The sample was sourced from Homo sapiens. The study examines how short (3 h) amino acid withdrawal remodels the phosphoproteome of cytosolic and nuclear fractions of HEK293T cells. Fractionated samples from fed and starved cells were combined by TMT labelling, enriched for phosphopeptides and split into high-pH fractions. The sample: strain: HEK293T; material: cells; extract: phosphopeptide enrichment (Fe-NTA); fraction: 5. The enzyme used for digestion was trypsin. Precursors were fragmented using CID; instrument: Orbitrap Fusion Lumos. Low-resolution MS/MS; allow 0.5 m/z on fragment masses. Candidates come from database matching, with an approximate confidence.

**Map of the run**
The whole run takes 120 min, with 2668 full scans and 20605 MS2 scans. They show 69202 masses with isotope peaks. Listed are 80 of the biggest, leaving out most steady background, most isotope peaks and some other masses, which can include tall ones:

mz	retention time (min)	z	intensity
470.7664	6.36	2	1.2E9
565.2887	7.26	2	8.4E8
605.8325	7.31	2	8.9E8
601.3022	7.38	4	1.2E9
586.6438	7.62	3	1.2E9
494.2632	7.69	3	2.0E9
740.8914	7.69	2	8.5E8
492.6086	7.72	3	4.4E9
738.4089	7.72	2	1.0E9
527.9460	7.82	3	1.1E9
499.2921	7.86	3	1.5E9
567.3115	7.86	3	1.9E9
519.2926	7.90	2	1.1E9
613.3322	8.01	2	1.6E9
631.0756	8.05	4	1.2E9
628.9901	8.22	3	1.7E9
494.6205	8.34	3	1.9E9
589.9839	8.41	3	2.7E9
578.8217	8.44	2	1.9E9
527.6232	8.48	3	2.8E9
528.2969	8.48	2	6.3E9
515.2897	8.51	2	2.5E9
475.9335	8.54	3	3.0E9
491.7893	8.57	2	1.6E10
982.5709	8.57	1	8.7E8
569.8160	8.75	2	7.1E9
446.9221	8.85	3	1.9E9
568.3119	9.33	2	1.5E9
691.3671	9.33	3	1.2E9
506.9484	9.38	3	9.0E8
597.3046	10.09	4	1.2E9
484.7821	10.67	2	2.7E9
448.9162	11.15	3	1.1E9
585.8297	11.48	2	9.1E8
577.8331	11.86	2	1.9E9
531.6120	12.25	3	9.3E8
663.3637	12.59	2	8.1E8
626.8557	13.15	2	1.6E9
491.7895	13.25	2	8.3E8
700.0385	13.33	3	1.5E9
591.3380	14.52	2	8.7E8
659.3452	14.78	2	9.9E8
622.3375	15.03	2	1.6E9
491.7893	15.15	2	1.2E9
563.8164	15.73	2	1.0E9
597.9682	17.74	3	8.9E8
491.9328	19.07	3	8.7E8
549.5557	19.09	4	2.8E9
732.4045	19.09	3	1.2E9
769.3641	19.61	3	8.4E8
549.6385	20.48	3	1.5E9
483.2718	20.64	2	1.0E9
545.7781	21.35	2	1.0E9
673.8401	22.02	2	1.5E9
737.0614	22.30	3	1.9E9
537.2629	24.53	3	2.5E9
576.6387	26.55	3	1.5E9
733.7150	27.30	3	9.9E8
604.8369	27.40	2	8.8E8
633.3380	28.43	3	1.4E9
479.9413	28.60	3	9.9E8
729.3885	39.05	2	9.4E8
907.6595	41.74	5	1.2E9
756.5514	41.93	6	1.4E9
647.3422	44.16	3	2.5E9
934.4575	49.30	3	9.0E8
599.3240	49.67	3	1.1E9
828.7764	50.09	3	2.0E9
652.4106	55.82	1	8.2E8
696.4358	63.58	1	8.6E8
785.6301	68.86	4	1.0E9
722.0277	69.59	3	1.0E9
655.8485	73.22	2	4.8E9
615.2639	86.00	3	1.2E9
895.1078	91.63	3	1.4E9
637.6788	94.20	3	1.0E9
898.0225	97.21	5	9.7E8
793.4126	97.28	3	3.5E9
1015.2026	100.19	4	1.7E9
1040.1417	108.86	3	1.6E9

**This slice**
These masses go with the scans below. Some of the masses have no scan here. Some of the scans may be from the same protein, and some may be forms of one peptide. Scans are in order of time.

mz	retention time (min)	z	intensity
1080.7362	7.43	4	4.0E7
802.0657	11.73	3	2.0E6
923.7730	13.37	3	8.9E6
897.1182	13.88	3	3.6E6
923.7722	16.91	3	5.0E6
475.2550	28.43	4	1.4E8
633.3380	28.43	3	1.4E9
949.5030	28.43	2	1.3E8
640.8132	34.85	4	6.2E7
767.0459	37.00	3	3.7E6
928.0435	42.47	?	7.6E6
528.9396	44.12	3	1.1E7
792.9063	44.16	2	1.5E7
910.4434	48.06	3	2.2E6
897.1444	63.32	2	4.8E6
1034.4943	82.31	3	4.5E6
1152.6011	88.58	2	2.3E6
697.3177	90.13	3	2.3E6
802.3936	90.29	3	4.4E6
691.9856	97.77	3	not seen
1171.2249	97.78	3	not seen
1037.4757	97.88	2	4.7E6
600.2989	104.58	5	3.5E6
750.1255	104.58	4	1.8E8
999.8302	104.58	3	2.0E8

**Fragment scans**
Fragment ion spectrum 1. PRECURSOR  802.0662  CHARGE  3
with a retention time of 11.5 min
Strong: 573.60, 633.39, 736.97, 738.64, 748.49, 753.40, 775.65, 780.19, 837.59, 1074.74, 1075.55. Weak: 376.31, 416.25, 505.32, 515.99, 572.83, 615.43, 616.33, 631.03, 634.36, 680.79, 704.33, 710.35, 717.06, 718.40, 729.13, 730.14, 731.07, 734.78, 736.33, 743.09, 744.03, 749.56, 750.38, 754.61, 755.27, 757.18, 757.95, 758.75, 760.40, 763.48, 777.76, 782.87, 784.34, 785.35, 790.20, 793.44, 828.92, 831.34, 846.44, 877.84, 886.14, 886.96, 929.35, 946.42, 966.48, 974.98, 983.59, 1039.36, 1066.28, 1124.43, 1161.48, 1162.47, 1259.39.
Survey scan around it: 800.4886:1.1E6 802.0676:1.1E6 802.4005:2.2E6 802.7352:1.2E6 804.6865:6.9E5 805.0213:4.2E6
Ions assigned: 376.31 y1 +K[+229.1629], 505.32 y2 +E, 633.39 y3 +Q, 748.49 y4 +D, 929.35 y5 +T[+79.9663], 1259.39 y8 +NTD, 515.99 b6++, 680.79 b9++ +DNT, 738.64 b10++ +D, 828.92 b11++ +T[+79.9663], 616.33 y3-NH3, 831.34 y5-H3PO4, 946.42 y6-H3PO4, 1161.48 y8-H3PO4, 780.19 b11-H3PO4++, 837.59 b12-H3PO4++, 573.60 b7++ or y7++, 634.36 y3 isotope, 749.56 y4 isotope, 1162.47 y8-H3PO4 isotope
Suggested sequence: [+229.1629]-SVAGK[+229.1629]EDNTDT[+79.9663]DQEK[+229.1629]
Estimated probability: 98%

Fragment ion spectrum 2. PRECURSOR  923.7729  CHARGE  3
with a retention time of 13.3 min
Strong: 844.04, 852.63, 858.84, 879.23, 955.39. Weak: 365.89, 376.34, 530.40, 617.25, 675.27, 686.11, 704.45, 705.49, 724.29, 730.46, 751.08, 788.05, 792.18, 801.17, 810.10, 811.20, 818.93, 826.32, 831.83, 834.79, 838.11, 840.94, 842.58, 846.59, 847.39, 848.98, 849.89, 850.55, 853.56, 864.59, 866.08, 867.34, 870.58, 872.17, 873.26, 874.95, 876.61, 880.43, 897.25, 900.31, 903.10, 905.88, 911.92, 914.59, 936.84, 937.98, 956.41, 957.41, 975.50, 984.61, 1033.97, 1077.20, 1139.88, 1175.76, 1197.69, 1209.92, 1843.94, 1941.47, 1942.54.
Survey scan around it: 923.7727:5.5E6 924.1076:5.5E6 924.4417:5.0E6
Ions assigned: 376.34 y1 +K[+229.1629], 730.46 y4 +PTR, 365.89 y4++, 724.29 y11++, 858.84 y14++ +PTA, 1033.97 y17++ +PAT[+79.9663], 530.40 b3 +[+229.1629]-SNV, 617.25 b4 +S, 704.45 b5 +S, 1197.69 b21++, 914.59 y6-H2O, 1175.76 y9-H3PO4, 849.89 y14-H2O++, 900.31 y15-H3PO4++, 984.61 y17-H3PO4++, 955.39 b8-H3PO4, 870.58 b16-H3PO4++, 801.17 b6 or y13-H2O++, 810.10 y14-H3PO4++ or y13++, 705.49 b5 isotope, 956.41 b8-H3PO4 isotope
Suggested sequence: [+229.1629]-SNVSSPAT[+79.9663]PTASSSSS[+79.9663]TTPTRK[+229.1629]
Estimated probability: 15%
Not ruled out: [+229.1629]-SNVSSPAT[+79.9663]PTASSSSSTT[+79.9663]PTRK[+229.1629] - 10%; [+229.1629]-SNVSSPAT[+79.9663]PTASSSS[+79.9663]STTPTRK[+229.1629] - 10%; [+229.1629]-SNVSSPATPT[+79.9663]ASSSSS[+79.9663]TTPTRK[+229.1629] - 10%

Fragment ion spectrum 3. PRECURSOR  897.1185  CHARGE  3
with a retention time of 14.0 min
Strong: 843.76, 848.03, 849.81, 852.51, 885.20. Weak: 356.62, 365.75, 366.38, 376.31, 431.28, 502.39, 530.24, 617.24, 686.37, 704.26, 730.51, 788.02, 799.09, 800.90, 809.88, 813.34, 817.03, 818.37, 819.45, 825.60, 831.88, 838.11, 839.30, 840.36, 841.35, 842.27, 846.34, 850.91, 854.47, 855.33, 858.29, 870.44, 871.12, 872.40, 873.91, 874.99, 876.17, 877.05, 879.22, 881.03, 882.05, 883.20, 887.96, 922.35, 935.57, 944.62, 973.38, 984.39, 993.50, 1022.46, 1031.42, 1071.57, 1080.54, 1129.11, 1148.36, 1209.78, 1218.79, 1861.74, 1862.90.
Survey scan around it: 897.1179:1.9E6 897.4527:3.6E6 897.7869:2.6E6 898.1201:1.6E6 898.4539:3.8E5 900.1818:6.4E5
Ions assigned: 376.31 y1 +K[+229.1629], 730.51 y4 +PTR, 365.75 y4++, 993.50 y17++, 1080.54 y19++ +SS, 431.28 b2 +[+229.1629]-SN, 530.24 b3 +V, 617.24 b4 +S, 704.26 b5 +S, 872.40 b7 +PA, 973.38 b8 +T, 839.30 b16++, 813.34 y5-H3PO4, 809.88 y14-H3PO4++, 849.81 y14-H2O++, 944.62 y17-H3PO4++, 1031.42 y19-H3PO4++, 686.37 b5-H2O, 854.47 b7-H2O, 881.03 b17-H2O++, 1861.74 b18-H3PO4, 502.39 a3, 1862.90 b18-H3PO4 isotope
Suggested sequence: [+229.1629]-SNVSSPATPTASSSSSTT[+79.9663]PTRK[+229.1629]
Estimated probability: 15%
Not ruled out: [+229.1629]-SNVSSPATPTASSSSS[+79.9663]TTPTRK[+229.1629] - 10%; [+229.1629]-SNVSSPATPTASSSS[+79.9663]STTPTRK[+229.1629] - 10%; [+229.1629]-SNVSSPATPTASSS[+79.9663]SSTTPTRK[+229.1629] - 10%

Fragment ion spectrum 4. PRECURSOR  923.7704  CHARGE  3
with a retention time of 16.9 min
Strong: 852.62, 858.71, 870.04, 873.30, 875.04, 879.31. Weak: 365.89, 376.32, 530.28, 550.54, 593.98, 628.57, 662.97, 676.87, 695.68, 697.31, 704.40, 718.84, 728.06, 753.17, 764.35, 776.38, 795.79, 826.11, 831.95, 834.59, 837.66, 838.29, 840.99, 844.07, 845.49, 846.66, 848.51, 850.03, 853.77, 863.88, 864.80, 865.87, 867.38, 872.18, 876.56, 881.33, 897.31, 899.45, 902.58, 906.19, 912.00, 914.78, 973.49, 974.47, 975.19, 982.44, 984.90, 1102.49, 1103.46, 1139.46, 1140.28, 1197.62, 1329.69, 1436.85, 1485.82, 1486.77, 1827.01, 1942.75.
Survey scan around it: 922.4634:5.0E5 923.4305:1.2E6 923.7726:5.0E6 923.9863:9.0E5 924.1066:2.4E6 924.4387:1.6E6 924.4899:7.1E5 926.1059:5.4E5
Ions assigned: 376.32 y1 +K[+229.1629], 365.89 y4++ +PTR, 550.54 y7++ +STT[+79.9663], 764.35 y11++, 530.28 b3 +[+229.1629]-SNV, 704.40 b5 +SS, 973.49 b8 +PAT, 1329.69 b12, 879.31 b16++, 1197.62 b21++, 628.57 y9-H3PO4++, 850.03 y14-H3PO4++, 1485.82 b14-H3PO4, 974.47 b8 isotope, 1486.77 b14-H3PO4 isotope
Suggested sequence: [+229.1629]-SNVSSPATPTASSS[+79.9663]SSTT[+79.9663]PTRK[+229.1629]
Estimated probability: 15%
Not ruled out: [+229.1629]-SNVSSPATPTASSS[+79.9663]SS[+79.9663]TTPTRK[+229.1629] - 15%; [+229.1629]-SNVSSPATPTASSS[+79.9663]SST[+79.9663]TPTRK[+229.1629] - 10%; [+229.1629]-SNVSSPATPTASSSSS[+79.9663]TT[+79.9663]PTRK[+229.1629] - 10%

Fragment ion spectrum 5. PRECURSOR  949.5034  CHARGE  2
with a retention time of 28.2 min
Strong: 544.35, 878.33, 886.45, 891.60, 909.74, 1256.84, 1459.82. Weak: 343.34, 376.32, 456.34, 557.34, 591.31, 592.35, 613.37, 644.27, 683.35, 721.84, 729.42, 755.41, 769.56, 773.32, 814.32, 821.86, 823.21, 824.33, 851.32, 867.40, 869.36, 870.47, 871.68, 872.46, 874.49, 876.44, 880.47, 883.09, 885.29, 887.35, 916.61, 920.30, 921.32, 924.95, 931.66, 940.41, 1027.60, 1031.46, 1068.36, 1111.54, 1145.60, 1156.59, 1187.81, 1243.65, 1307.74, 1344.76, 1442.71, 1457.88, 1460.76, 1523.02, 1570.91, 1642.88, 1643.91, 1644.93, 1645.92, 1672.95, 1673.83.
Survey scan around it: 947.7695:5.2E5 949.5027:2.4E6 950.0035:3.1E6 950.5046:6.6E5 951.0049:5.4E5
Ions assigned: 376.32 y1 +K[+229.1629], 544.35 y3 +PA, 867.40 y5 +RS[+79.9663], 1442.71 y10, 721.84 y10++, 343.34 b1 +[+229.1629]-L, 456.34 b2 +I, 557.34 b3 +T, 644.27 b4 +S, 773.32 b5 +E, 1031.46 b7 +EE, 1187.81 b8 +R, 613.37 y4-H3PO4, 1027.60 y7-H3PO4, 1156.59 y8-H3PO4, 1243.65 y9-H3PO4, 1344.76 y10-H3PO4, 1457.88 y11-H3PO4, 729.42 y11-H3PO4++, 755.41 b5-H2O, 1256.84 b9-H3PO4, 874.49 a6, 769.56 y5-H3PO4 or y11-H2O++, 940.41 p-H2O++
Suggested sequence: [+229.1629]-LITSEEERS[+79.9663]PAK[+229.1629]
Estimated probability: 99%

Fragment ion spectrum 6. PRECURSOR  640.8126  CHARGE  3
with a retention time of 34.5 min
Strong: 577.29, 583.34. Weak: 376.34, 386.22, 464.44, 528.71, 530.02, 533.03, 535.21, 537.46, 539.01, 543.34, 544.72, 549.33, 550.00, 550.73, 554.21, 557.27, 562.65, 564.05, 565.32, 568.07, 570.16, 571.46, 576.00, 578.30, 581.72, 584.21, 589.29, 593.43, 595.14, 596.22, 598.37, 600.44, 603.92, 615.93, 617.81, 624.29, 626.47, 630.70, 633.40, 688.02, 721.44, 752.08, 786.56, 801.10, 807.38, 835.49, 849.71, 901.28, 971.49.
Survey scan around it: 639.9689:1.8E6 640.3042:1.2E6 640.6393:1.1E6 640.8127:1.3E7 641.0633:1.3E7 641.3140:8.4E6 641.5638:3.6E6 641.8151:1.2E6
Ions assigned: none
Suggested sequence: unidentified

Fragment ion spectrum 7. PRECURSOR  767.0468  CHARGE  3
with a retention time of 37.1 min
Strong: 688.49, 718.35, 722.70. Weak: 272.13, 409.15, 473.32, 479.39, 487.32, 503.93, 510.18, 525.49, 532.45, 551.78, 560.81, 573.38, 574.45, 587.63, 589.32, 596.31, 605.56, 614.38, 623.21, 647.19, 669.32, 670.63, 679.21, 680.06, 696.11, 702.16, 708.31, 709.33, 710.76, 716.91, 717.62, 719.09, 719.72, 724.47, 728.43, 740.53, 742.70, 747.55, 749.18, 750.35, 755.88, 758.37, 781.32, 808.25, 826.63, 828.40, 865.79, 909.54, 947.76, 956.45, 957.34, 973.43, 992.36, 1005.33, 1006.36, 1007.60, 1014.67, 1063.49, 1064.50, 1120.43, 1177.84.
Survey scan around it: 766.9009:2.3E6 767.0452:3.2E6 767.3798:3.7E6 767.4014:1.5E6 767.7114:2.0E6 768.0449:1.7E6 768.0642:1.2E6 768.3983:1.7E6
Ions assigned: 272.13 y2 +PR, 409.15 y3 +H, 510.18 y4 +T, 623.21 y5 +I, 781.32 y7 +AS, 909.54 y8 +Q, 1063.49 y10 +GP, 532.45 y10++, 596.31 y11++ +Q, 688.49 y13++ +PS, 573.38 b3 +[+229.1629]-ETL, 722.70 y14-H3PO4++, 710.76 b12-H3PO4++, 1006.36 y9 or b17-NH3++, 574.45 b3 isotope, 1064.50 y10 isotope
Suggested sequence: [+229.1629]-ETLPSS[+79.9663]PSQGPQASITHPR
Estimated probability: 65%
Not ruled out: [+229.1629]-ETLPSSPS[+79.9663]QGPQASITHPR - 25%; [+229.1629]-ETLPS[+79.9663]SPSQGPQASITHPR - 10%

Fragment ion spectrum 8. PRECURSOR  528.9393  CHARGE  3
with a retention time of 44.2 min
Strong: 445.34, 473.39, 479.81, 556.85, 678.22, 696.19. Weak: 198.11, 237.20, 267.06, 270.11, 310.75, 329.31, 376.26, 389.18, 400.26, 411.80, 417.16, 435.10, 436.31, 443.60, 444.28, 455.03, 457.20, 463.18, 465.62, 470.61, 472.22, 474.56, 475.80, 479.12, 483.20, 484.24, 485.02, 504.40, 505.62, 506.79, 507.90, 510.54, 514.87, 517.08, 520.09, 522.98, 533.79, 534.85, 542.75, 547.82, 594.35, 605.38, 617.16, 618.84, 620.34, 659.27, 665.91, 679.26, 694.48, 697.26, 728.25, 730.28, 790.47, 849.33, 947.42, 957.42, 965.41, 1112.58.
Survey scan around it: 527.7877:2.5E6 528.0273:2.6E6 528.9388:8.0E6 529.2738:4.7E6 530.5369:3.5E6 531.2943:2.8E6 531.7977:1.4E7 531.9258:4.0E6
Ions assigned: 376.26 y1 +K[+229.1629], 473.39 y2 +P, 237.20 y2++, 620.34 y3 +F, 310.75 y3++, 445.34 y6++ +PGD, 696.19 b4, 965.41 b7 +PGD, 483.20 b7++, 1112.58 b8 +F, 556.85 b8++, 605.38 b9++ +P, 436.31 y6-H2O++, 618.84 y9-H2O++, 400.26 b2-H3PO4, 678.22 b4-H2O, 947.42 b7-H2O, 507.90 b8-H3PO4++, 547.82 b8-H2O++, 474.56 y2 isotope, 679.26 b4-H2O isotope, 697.26 b4 isotope
Suggested sequence: [+229.1629]-TS[+79.9663]PTPGDFPK[+229.1629]
Estimated probability: 85%
Not ruled out: [+229.1629]-T[+79.9663]SPTPGDFPK[+229.1629] - 10%

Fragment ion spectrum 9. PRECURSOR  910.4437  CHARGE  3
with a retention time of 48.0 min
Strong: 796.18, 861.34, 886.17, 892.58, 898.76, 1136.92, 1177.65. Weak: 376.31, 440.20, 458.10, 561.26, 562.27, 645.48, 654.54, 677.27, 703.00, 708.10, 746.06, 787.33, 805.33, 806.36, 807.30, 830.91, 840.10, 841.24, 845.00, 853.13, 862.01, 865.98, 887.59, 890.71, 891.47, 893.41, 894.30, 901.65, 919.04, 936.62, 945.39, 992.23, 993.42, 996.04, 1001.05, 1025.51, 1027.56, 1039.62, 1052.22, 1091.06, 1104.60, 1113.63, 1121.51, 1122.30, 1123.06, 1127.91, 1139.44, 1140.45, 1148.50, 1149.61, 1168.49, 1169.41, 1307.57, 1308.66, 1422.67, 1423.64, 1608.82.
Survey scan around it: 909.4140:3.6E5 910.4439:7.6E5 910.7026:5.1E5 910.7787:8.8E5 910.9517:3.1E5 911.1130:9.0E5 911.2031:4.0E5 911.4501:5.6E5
Ions assigned: 376.31 y1 +K[+229.1629], 1307.57 y8, 654.54 y8++, 1608.82 y11 +VMA, 805.33 y11++, 861.34 y12++ +L, 1121.51 b8, 1422.67 b11 +VMA, 796.18 y11-H2O++, 892.58 y13-H3PO4++, 703.00 b11-H2O++, 890.71 b14-H2O++, 1177.65 y17++ or b18++, 1423.64 b11 isotope
Suggested sequence: [+42.0106]-M[+15.9949]WVLLFC[+57.0215]LVMASC[+57.0215]QYS[+79.9663]LLK[+229.1629]
Estimated probability: 50%
Not ruled out: [+42.0106]-M[+15.9949]WVLLFC[+57.0215]LVMAS[+79.9663]C[+57.0215]QYSLLK[+229.1629] - 35%

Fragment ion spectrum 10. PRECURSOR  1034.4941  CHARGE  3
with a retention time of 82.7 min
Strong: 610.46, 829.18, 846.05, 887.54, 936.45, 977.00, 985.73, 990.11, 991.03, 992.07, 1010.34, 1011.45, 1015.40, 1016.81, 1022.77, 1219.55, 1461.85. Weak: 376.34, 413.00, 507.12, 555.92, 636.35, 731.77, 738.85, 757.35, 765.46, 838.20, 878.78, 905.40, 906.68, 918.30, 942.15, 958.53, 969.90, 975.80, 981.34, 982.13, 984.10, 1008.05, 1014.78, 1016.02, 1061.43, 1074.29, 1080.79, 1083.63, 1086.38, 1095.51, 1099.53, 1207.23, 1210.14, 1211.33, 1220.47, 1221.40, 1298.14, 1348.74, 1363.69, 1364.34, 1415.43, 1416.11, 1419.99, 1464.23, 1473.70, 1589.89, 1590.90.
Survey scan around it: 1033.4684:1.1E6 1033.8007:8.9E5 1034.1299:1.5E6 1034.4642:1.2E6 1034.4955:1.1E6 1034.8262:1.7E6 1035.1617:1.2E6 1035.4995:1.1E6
Ions assigned: 376.34 y1 +K[+229.1629], 507.12 y2 +M, 636.35 y3 +E, 765.46 y4 +E, 1095.51 y6 +S[+79.9663]Y, 942.15 y13++, 905.40 b7, 1219.55 b10 +SNI, 1348.74 b11 +E, 1461.85 b12 +L, 731.77 b12++, 1589.89 b13 +Q, 846.05 b14++ +T, 1298.14 b21++, 1363.69 b22++ +M, 887.54 b15-H2O++ or b7-H2O, 1220.47 b10 isotope, 1590.90 b13 isotope
Suggested sequence: [+229.1629]-TSSLESASNIELQTTNTS[+79.9663]YEEMK[+229.1629]
Estimated probability: 25%
Not ruled out: [+229.1629]-TSSLESASNIELQTT[+79.9663]NTSYEEMK[+229.1629] - 25%; [+229.1629]-TSSLESASNIELQTTNT[+79.9663]SYEEMK[+229.1629] - 20%; [+229.1629]-TSSLESASNIELQT[+79.9663]TNTSYEEMK[+229.1629] - 15%

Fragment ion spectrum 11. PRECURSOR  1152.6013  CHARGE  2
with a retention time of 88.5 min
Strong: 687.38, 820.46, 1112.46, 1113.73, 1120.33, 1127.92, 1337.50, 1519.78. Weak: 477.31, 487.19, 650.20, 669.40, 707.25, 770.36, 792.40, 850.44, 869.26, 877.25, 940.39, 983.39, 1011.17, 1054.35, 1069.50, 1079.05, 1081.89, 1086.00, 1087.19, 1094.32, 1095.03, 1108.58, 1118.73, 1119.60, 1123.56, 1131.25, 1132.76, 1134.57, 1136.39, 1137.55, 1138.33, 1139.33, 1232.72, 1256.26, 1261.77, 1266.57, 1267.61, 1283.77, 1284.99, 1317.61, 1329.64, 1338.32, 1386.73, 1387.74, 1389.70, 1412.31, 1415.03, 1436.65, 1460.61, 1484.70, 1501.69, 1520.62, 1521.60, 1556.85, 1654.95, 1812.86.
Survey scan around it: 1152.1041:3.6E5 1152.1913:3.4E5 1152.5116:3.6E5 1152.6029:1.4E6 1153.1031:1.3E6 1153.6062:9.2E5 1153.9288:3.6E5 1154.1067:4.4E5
Ions assigned: 477.31 y2 +TK[+229.1629], 687.38 y4 +PL, 1484.70 y11, 1654.95 y13 +GL, 487.19 b2 +[+229.1629]-EQ, 650.20 b3 +Y, 707.25 b4 +G, 820.46 b5 +L, 877.25 b6 +G, 1137.55 b8 +PY, 1266.57 b9 +E, 1337.50 b10 +A, 1436.65 b11 +V, 669.40 y4-H2O, 770.36 y5-H3PO4, 850.44 y5-H2O, 940.39 y7-H3PO4, 1069.50 y8-H3PO4, 1232.72 y9-H3PO4, 1329.64 y10-H3PO4, 1386.73 y11-H3PO4, 1556.85 y13-H3PO4, 1519.78 b12-H3PO4, 792.40 a5, 1267.61 b9 isotope, 1338.32 b10 isotope, 1387.74 y11-H3PO4 isotope, 1520.62 b12-H3PO4 isotope
Suggested sequence: [+229.1629]-EQYGLGPYEAVT[+79.9663]PLTK[+229.1629]
Estimated probability: 99%

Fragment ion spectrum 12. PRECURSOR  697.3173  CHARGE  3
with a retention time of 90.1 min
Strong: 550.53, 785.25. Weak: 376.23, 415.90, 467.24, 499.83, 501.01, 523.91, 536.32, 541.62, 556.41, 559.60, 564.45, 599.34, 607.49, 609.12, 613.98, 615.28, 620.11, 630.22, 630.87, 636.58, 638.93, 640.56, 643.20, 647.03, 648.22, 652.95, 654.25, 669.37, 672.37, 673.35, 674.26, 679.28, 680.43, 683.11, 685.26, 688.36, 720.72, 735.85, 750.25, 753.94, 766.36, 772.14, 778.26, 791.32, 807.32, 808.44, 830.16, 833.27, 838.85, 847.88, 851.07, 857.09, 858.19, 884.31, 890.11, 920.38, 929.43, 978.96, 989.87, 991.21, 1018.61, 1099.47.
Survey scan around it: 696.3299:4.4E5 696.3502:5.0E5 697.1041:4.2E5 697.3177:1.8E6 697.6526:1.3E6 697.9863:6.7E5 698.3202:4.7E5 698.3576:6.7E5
Ions assigned: 807.32 y6, 991.21 y8 +PS, 1099.47 b8, 550.53 b8++, 929.43 b14++
Suggested sequence: [+229.1629]-ILDQMPATPSS[+79.9663]PM[+15.9949]YVD
Estimated probability: 75%
Not ruled out: [+229.1629]-ILDQMPATPS[+79.9663]SPM[+15.9949]YVD - 5%; [+229.1629]-ILDQMPATPSSPM[+15.9949]Y[+79.9663]VD - 5%

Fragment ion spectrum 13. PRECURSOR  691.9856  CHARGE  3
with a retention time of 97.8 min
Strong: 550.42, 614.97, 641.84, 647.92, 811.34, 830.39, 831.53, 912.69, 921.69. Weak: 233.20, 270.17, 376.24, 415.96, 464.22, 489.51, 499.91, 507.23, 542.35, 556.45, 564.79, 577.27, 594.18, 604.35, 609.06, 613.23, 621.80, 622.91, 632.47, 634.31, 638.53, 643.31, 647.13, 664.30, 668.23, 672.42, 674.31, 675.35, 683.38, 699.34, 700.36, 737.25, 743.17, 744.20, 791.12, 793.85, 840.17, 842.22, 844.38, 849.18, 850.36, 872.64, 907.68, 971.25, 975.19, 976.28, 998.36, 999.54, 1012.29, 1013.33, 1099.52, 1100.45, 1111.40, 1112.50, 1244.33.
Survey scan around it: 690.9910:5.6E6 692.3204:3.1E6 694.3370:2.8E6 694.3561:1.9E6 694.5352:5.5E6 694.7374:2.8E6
Ions assigned: 233.20 y2 +VD, 975.19 y8, 1244.33 y11 +PAT, 699.34 b4, 830.39 b5 +M, 415.96 b5++, 998.36 b7 +PA, 499.91 b7++, 1099.52 b8 +T, 550.42 b8++, 840.17 b13++, 921.69 b14++ +Y, 971.25 b15++ +V, 912.69 b14-H2O++, 700.36 b4 isotope, 831.53 b5 isotope, 976.28 y8 isotope, 999.54 b7 isotope, 1100.45 b8 isotope
Suggested sequence: [+229.1629]-ILDQMPATPSS[+79.9663]PMYVD
Estimated probability: 75%
Not ruled out: [+229.1629]-ILDQMPATPS[+79.9663]SPMYVD - 10%

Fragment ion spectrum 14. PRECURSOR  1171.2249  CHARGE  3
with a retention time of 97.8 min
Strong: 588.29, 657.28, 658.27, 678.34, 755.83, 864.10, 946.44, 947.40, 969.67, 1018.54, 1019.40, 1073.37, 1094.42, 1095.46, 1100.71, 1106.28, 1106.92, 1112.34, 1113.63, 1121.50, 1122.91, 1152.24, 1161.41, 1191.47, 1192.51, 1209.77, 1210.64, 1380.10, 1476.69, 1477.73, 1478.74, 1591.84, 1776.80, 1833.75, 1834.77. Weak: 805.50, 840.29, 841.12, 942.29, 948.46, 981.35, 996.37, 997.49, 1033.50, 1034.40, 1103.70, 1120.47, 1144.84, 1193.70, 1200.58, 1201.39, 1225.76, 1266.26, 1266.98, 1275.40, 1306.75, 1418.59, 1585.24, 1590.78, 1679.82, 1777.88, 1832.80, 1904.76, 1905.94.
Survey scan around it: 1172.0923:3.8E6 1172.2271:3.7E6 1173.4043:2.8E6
Ions assigned: 678.34 y6, 946.44 y9 +PGN, 1033.50 y10 +S, 1120.47 y11 +S, 1191.47 y12 +A, 1476.69 y15 +GLD, 1591.84 y16 +D, 1201.39 y24++, 588.29 b3 +[+229.1629]-RSD, 1018.54 b17++, 1103.70 b19++ +GL, 1161.41 b20++ +D, 1200.58 y25-H3PO4++, 657.28 b4-H2O, 996.37 b7-H2O, 969.67 b17-H3PO4++, 1112.34 b20-H3PO4++, 1152.24 y24-H3PO4++ or b20-H2O++, 658.27 b4-H2O isotope
Suggested sequence: [+229.1629]-RSDSPEIPFQAAAGPS[+79.9663]DGLDASSPGNSFVGLR
Estimated probability: 85%

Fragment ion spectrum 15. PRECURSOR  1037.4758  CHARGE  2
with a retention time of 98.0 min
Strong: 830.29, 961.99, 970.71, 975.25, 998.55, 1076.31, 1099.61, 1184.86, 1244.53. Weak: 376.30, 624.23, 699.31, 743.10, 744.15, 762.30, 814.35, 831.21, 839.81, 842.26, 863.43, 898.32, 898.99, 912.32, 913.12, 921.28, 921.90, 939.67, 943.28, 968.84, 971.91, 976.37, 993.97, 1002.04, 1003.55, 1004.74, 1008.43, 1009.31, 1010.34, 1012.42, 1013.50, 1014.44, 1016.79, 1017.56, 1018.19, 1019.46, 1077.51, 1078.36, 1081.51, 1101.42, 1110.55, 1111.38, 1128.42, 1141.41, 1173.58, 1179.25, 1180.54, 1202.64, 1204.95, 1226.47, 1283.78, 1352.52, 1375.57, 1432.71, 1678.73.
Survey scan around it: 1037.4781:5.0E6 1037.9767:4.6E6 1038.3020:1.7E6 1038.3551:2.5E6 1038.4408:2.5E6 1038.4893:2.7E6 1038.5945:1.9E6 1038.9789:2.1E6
Ions assigned: 624.23 y5, 975.25 y8 +PSS[+79.9663], 1076.31 y9 +T, 1244.53 y11 +PA, 1375.57 y12 +M, 699.31 b4, 830.29 b5 +M, 998.55 b7 +PA, 1099.61 b8 +T, 1283.78 b10 +PS, 1678.73 b13 +S[+79.9663]PM, 1226.47 y11-H2O, 1081.51 b8-H2O, 1352.52 b11-H3PO4, 1432.71 b11-H2O, 831.21 b5 isotope, 976.37 y8 isotope, 1077.51 y9 isotope
Suggested sequence: [+229.1629]-ILDQMPATPSS[+79.9663]PMYVD
Estimated probability: 85%

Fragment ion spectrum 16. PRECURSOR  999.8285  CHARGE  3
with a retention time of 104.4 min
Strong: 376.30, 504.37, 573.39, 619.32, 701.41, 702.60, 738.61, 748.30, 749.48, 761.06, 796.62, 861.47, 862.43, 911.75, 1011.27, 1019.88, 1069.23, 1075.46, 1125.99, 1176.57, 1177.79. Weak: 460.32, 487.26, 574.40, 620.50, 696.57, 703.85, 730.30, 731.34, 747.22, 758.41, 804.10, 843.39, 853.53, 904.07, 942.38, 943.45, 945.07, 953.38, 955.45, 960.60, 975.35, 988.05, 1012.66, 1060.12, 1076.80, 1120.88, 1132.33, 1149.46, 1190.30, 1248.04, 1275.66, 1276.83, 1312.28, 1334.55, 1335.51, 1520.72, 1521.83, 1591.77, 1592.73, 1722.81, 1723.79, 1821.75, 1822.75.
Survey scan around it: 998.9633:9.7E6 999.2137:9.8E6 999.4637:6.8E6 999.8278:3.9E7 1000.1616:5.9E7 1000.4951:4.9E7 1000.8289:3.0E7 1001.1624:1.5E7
Ions assigned: 376.30 y1 +K[+229.1629], 504.37 y2 +Q, 619.32 y3 +D, 748.30 y4 +E, 861.47 y5 +L, 960.60 y6 +V, 1075.46 y7 +D, 1176.57 y8 +T, 1275.66 y9 +V, 804.10 y12++ +EAM, 945.07 y15++ +PQG, 1120.88 y18++ +PSS[+79.9663], 1149.46 y19++ +G, 460.32 b2 +[+229.1629]-MV, 573.39 b3 +I, 701.41 b4 +Q, 758.41 b5 +G, 1334.55 b10, 696.57 b11++ +G, 1520.72 b12 +E, 761.06 b12++, 1591.77 b13 +A, 796.62 b13++, 1722.81 b14 +M, 1821.75 b15 +V, 911.75 b15++, 1069.23 b18++ +TDV, 1125.99 b19++ +L, 1190.30 b20++ +E, 1248.04 b21++ +D, 487.26 y2-NH3, 843.39 y5-H2O, 747.22 b13-H3PO4++, 1060.12 b18-H2O++, 1076.80 b19-H3PO4++, 1019.88 b17++ or b18-H3PO4++, 574.40 b3 isotope, 620.50 y3 isotope, 702.60 b4 isotope, 749.48 y4 isotope, 1276.83 y9 isotope, 1335.51 b10 isotope, 1521.83 b12 isotope, 1592.73 b13 isotope, 1723.79 b14 isotope, 1822.75 b15 isotope
Suggested sequence: [+229.1629]-MVIQGPSS[+79.9663]PQGEAMVTDVLEDQK[+229.1629]
Estimated probability: 85%
Not ruled out: [+229.1629]-MVIQGPS[+79.9663]SPQGEAMVTDVLEDQK[+229.1629] - 15%

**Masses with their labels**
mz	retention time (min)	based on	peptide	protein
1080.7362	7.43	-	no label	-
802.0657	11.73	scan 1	[+229.1629]-SVAGK[+229.1629]EDNTDT[+79.9663]DQEK[+229.1629]	KIF21A
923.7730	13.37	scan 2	[+229.1629]-SNVSSPAT[+79.9663]PTASSSSS[+79.9663]TTPTRK[+229.1629] (only a guess)	TP53BP1, if the peptide is right
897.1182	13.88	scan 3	[+229.1629]-SNVSSPATPTASSSSSTT[+79.9663]PTRK[+229.1629] (only a guess)	TP53BP1, if the peptide is right
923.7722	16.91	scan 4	[+229.1629]-SNVSSPATPTASSS[+79.9663]SSTT[+79.9663]PTRK[+229.1629] (only a guess)	TP53BP1, if the peptide is right
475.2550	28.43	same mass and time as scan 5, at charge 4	[+229.1629]-LITSEEERS[+79.9663]PAK[+229.1629]	TP53BP1
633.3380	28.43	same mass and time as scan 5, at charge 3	[+229.1629]-LITSEEERS[+79.9663]PAK[+229.1629]	TP53BP1
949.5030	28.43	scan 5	[+229.1629]-LITSEEERS[+79.9663]PAK[+229.1629]	TP53BP1
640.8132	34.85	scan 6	no label	-
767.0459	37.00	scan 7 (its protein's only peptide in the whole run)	[+229.1629]-ETLPSS[+79.9663]PSQGPQASITHPR (site uncertain)	DACH1 (rests on one peptide)
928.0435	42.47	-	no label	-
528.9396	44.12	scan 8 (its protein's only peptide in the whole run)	[+229.1629]-TS[+79.9663]PTPGDFPK[+229.1629] (site uncertain)	TBC1D2B (rests on one peptide)
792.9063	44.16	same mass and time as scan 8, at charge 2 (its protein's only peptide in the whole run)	[+229.1629]-TS[+79.9663]PTPGDFPK[+229.1629] (site uncertain)	TBC1D2B (rests on one peptide)
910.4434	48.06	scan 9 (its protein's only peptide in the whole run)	[+42.0106]-M[+15.9949]WVLLFC[+57.0215]LVMASC[+57.0215]QYS[+79.9663]LLK[+229.1629] (site uncertain)	PCNX2 (rests on one peptide)
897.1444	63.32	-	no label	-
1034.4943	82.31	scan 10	[+229.1629]-TSSLESASNIELQTTNTS[+79.9663]YEEMK[+229.1629] (site uncertain)	LRBA
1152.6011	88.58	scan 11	[+229.1629]-EQYGLGPYEAVT[+79.9663]PLTK[+229.1629]	TP53BP1
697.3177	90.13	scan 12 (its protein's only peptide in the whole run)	[+229.1629]-ILDQMPATPSS[+79.9663]PM[+15.9949]YVD (site uncertain)	MAP2K4 (rests on one peptide)
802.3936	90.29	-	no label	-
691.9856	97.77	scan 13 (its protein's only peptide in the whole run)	[+229.1629]-ILDQMPATPSS[+79.9663]PMYVD (site uncertain)	MAP2K4 (rests on one peptide)
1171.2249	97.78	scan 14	[+229.1629]-RSDSPEIPFQAAAGPS[+79.9663]DGLDASSPGNSFVGLR	TP53BP1
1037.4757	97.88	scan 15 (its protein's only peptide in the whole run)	[+229.1629]-ILDQMPATPSS[+79.9663]PMYVD	MAP2K4 (rests on one peptide)
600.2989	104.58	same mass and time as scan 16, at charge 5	[+229.1629]-MVIQGPSS[+79.9663]PQGEAMVTDVLEDQK[+229.1629] (site uncertain)	TP53BP1
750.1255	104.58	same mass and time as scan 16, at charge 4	[+229.1629]-MVIQGPSS[+79.9663]PQGEAMVTDVLEDQK[+229.1629] (site uncertain)	TP53BP1
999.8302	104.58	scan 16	[+229.1629]-MVIQGPSS[+79.9663]PQGEAMVTDVLEDQK[+229.1629] (site uncertain)	TP53BP1

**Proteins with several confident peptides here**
- Scans 5, 11, 14 and 16: 4 peptides of TP53-binding protein 1 (TP53BP1, Q12888). These scans cover residues 1107-1129, 1459-1490, 1598-1613 and 1670-1681 of its 1972 residues. Scans 2, 3 and 4 may belong here too.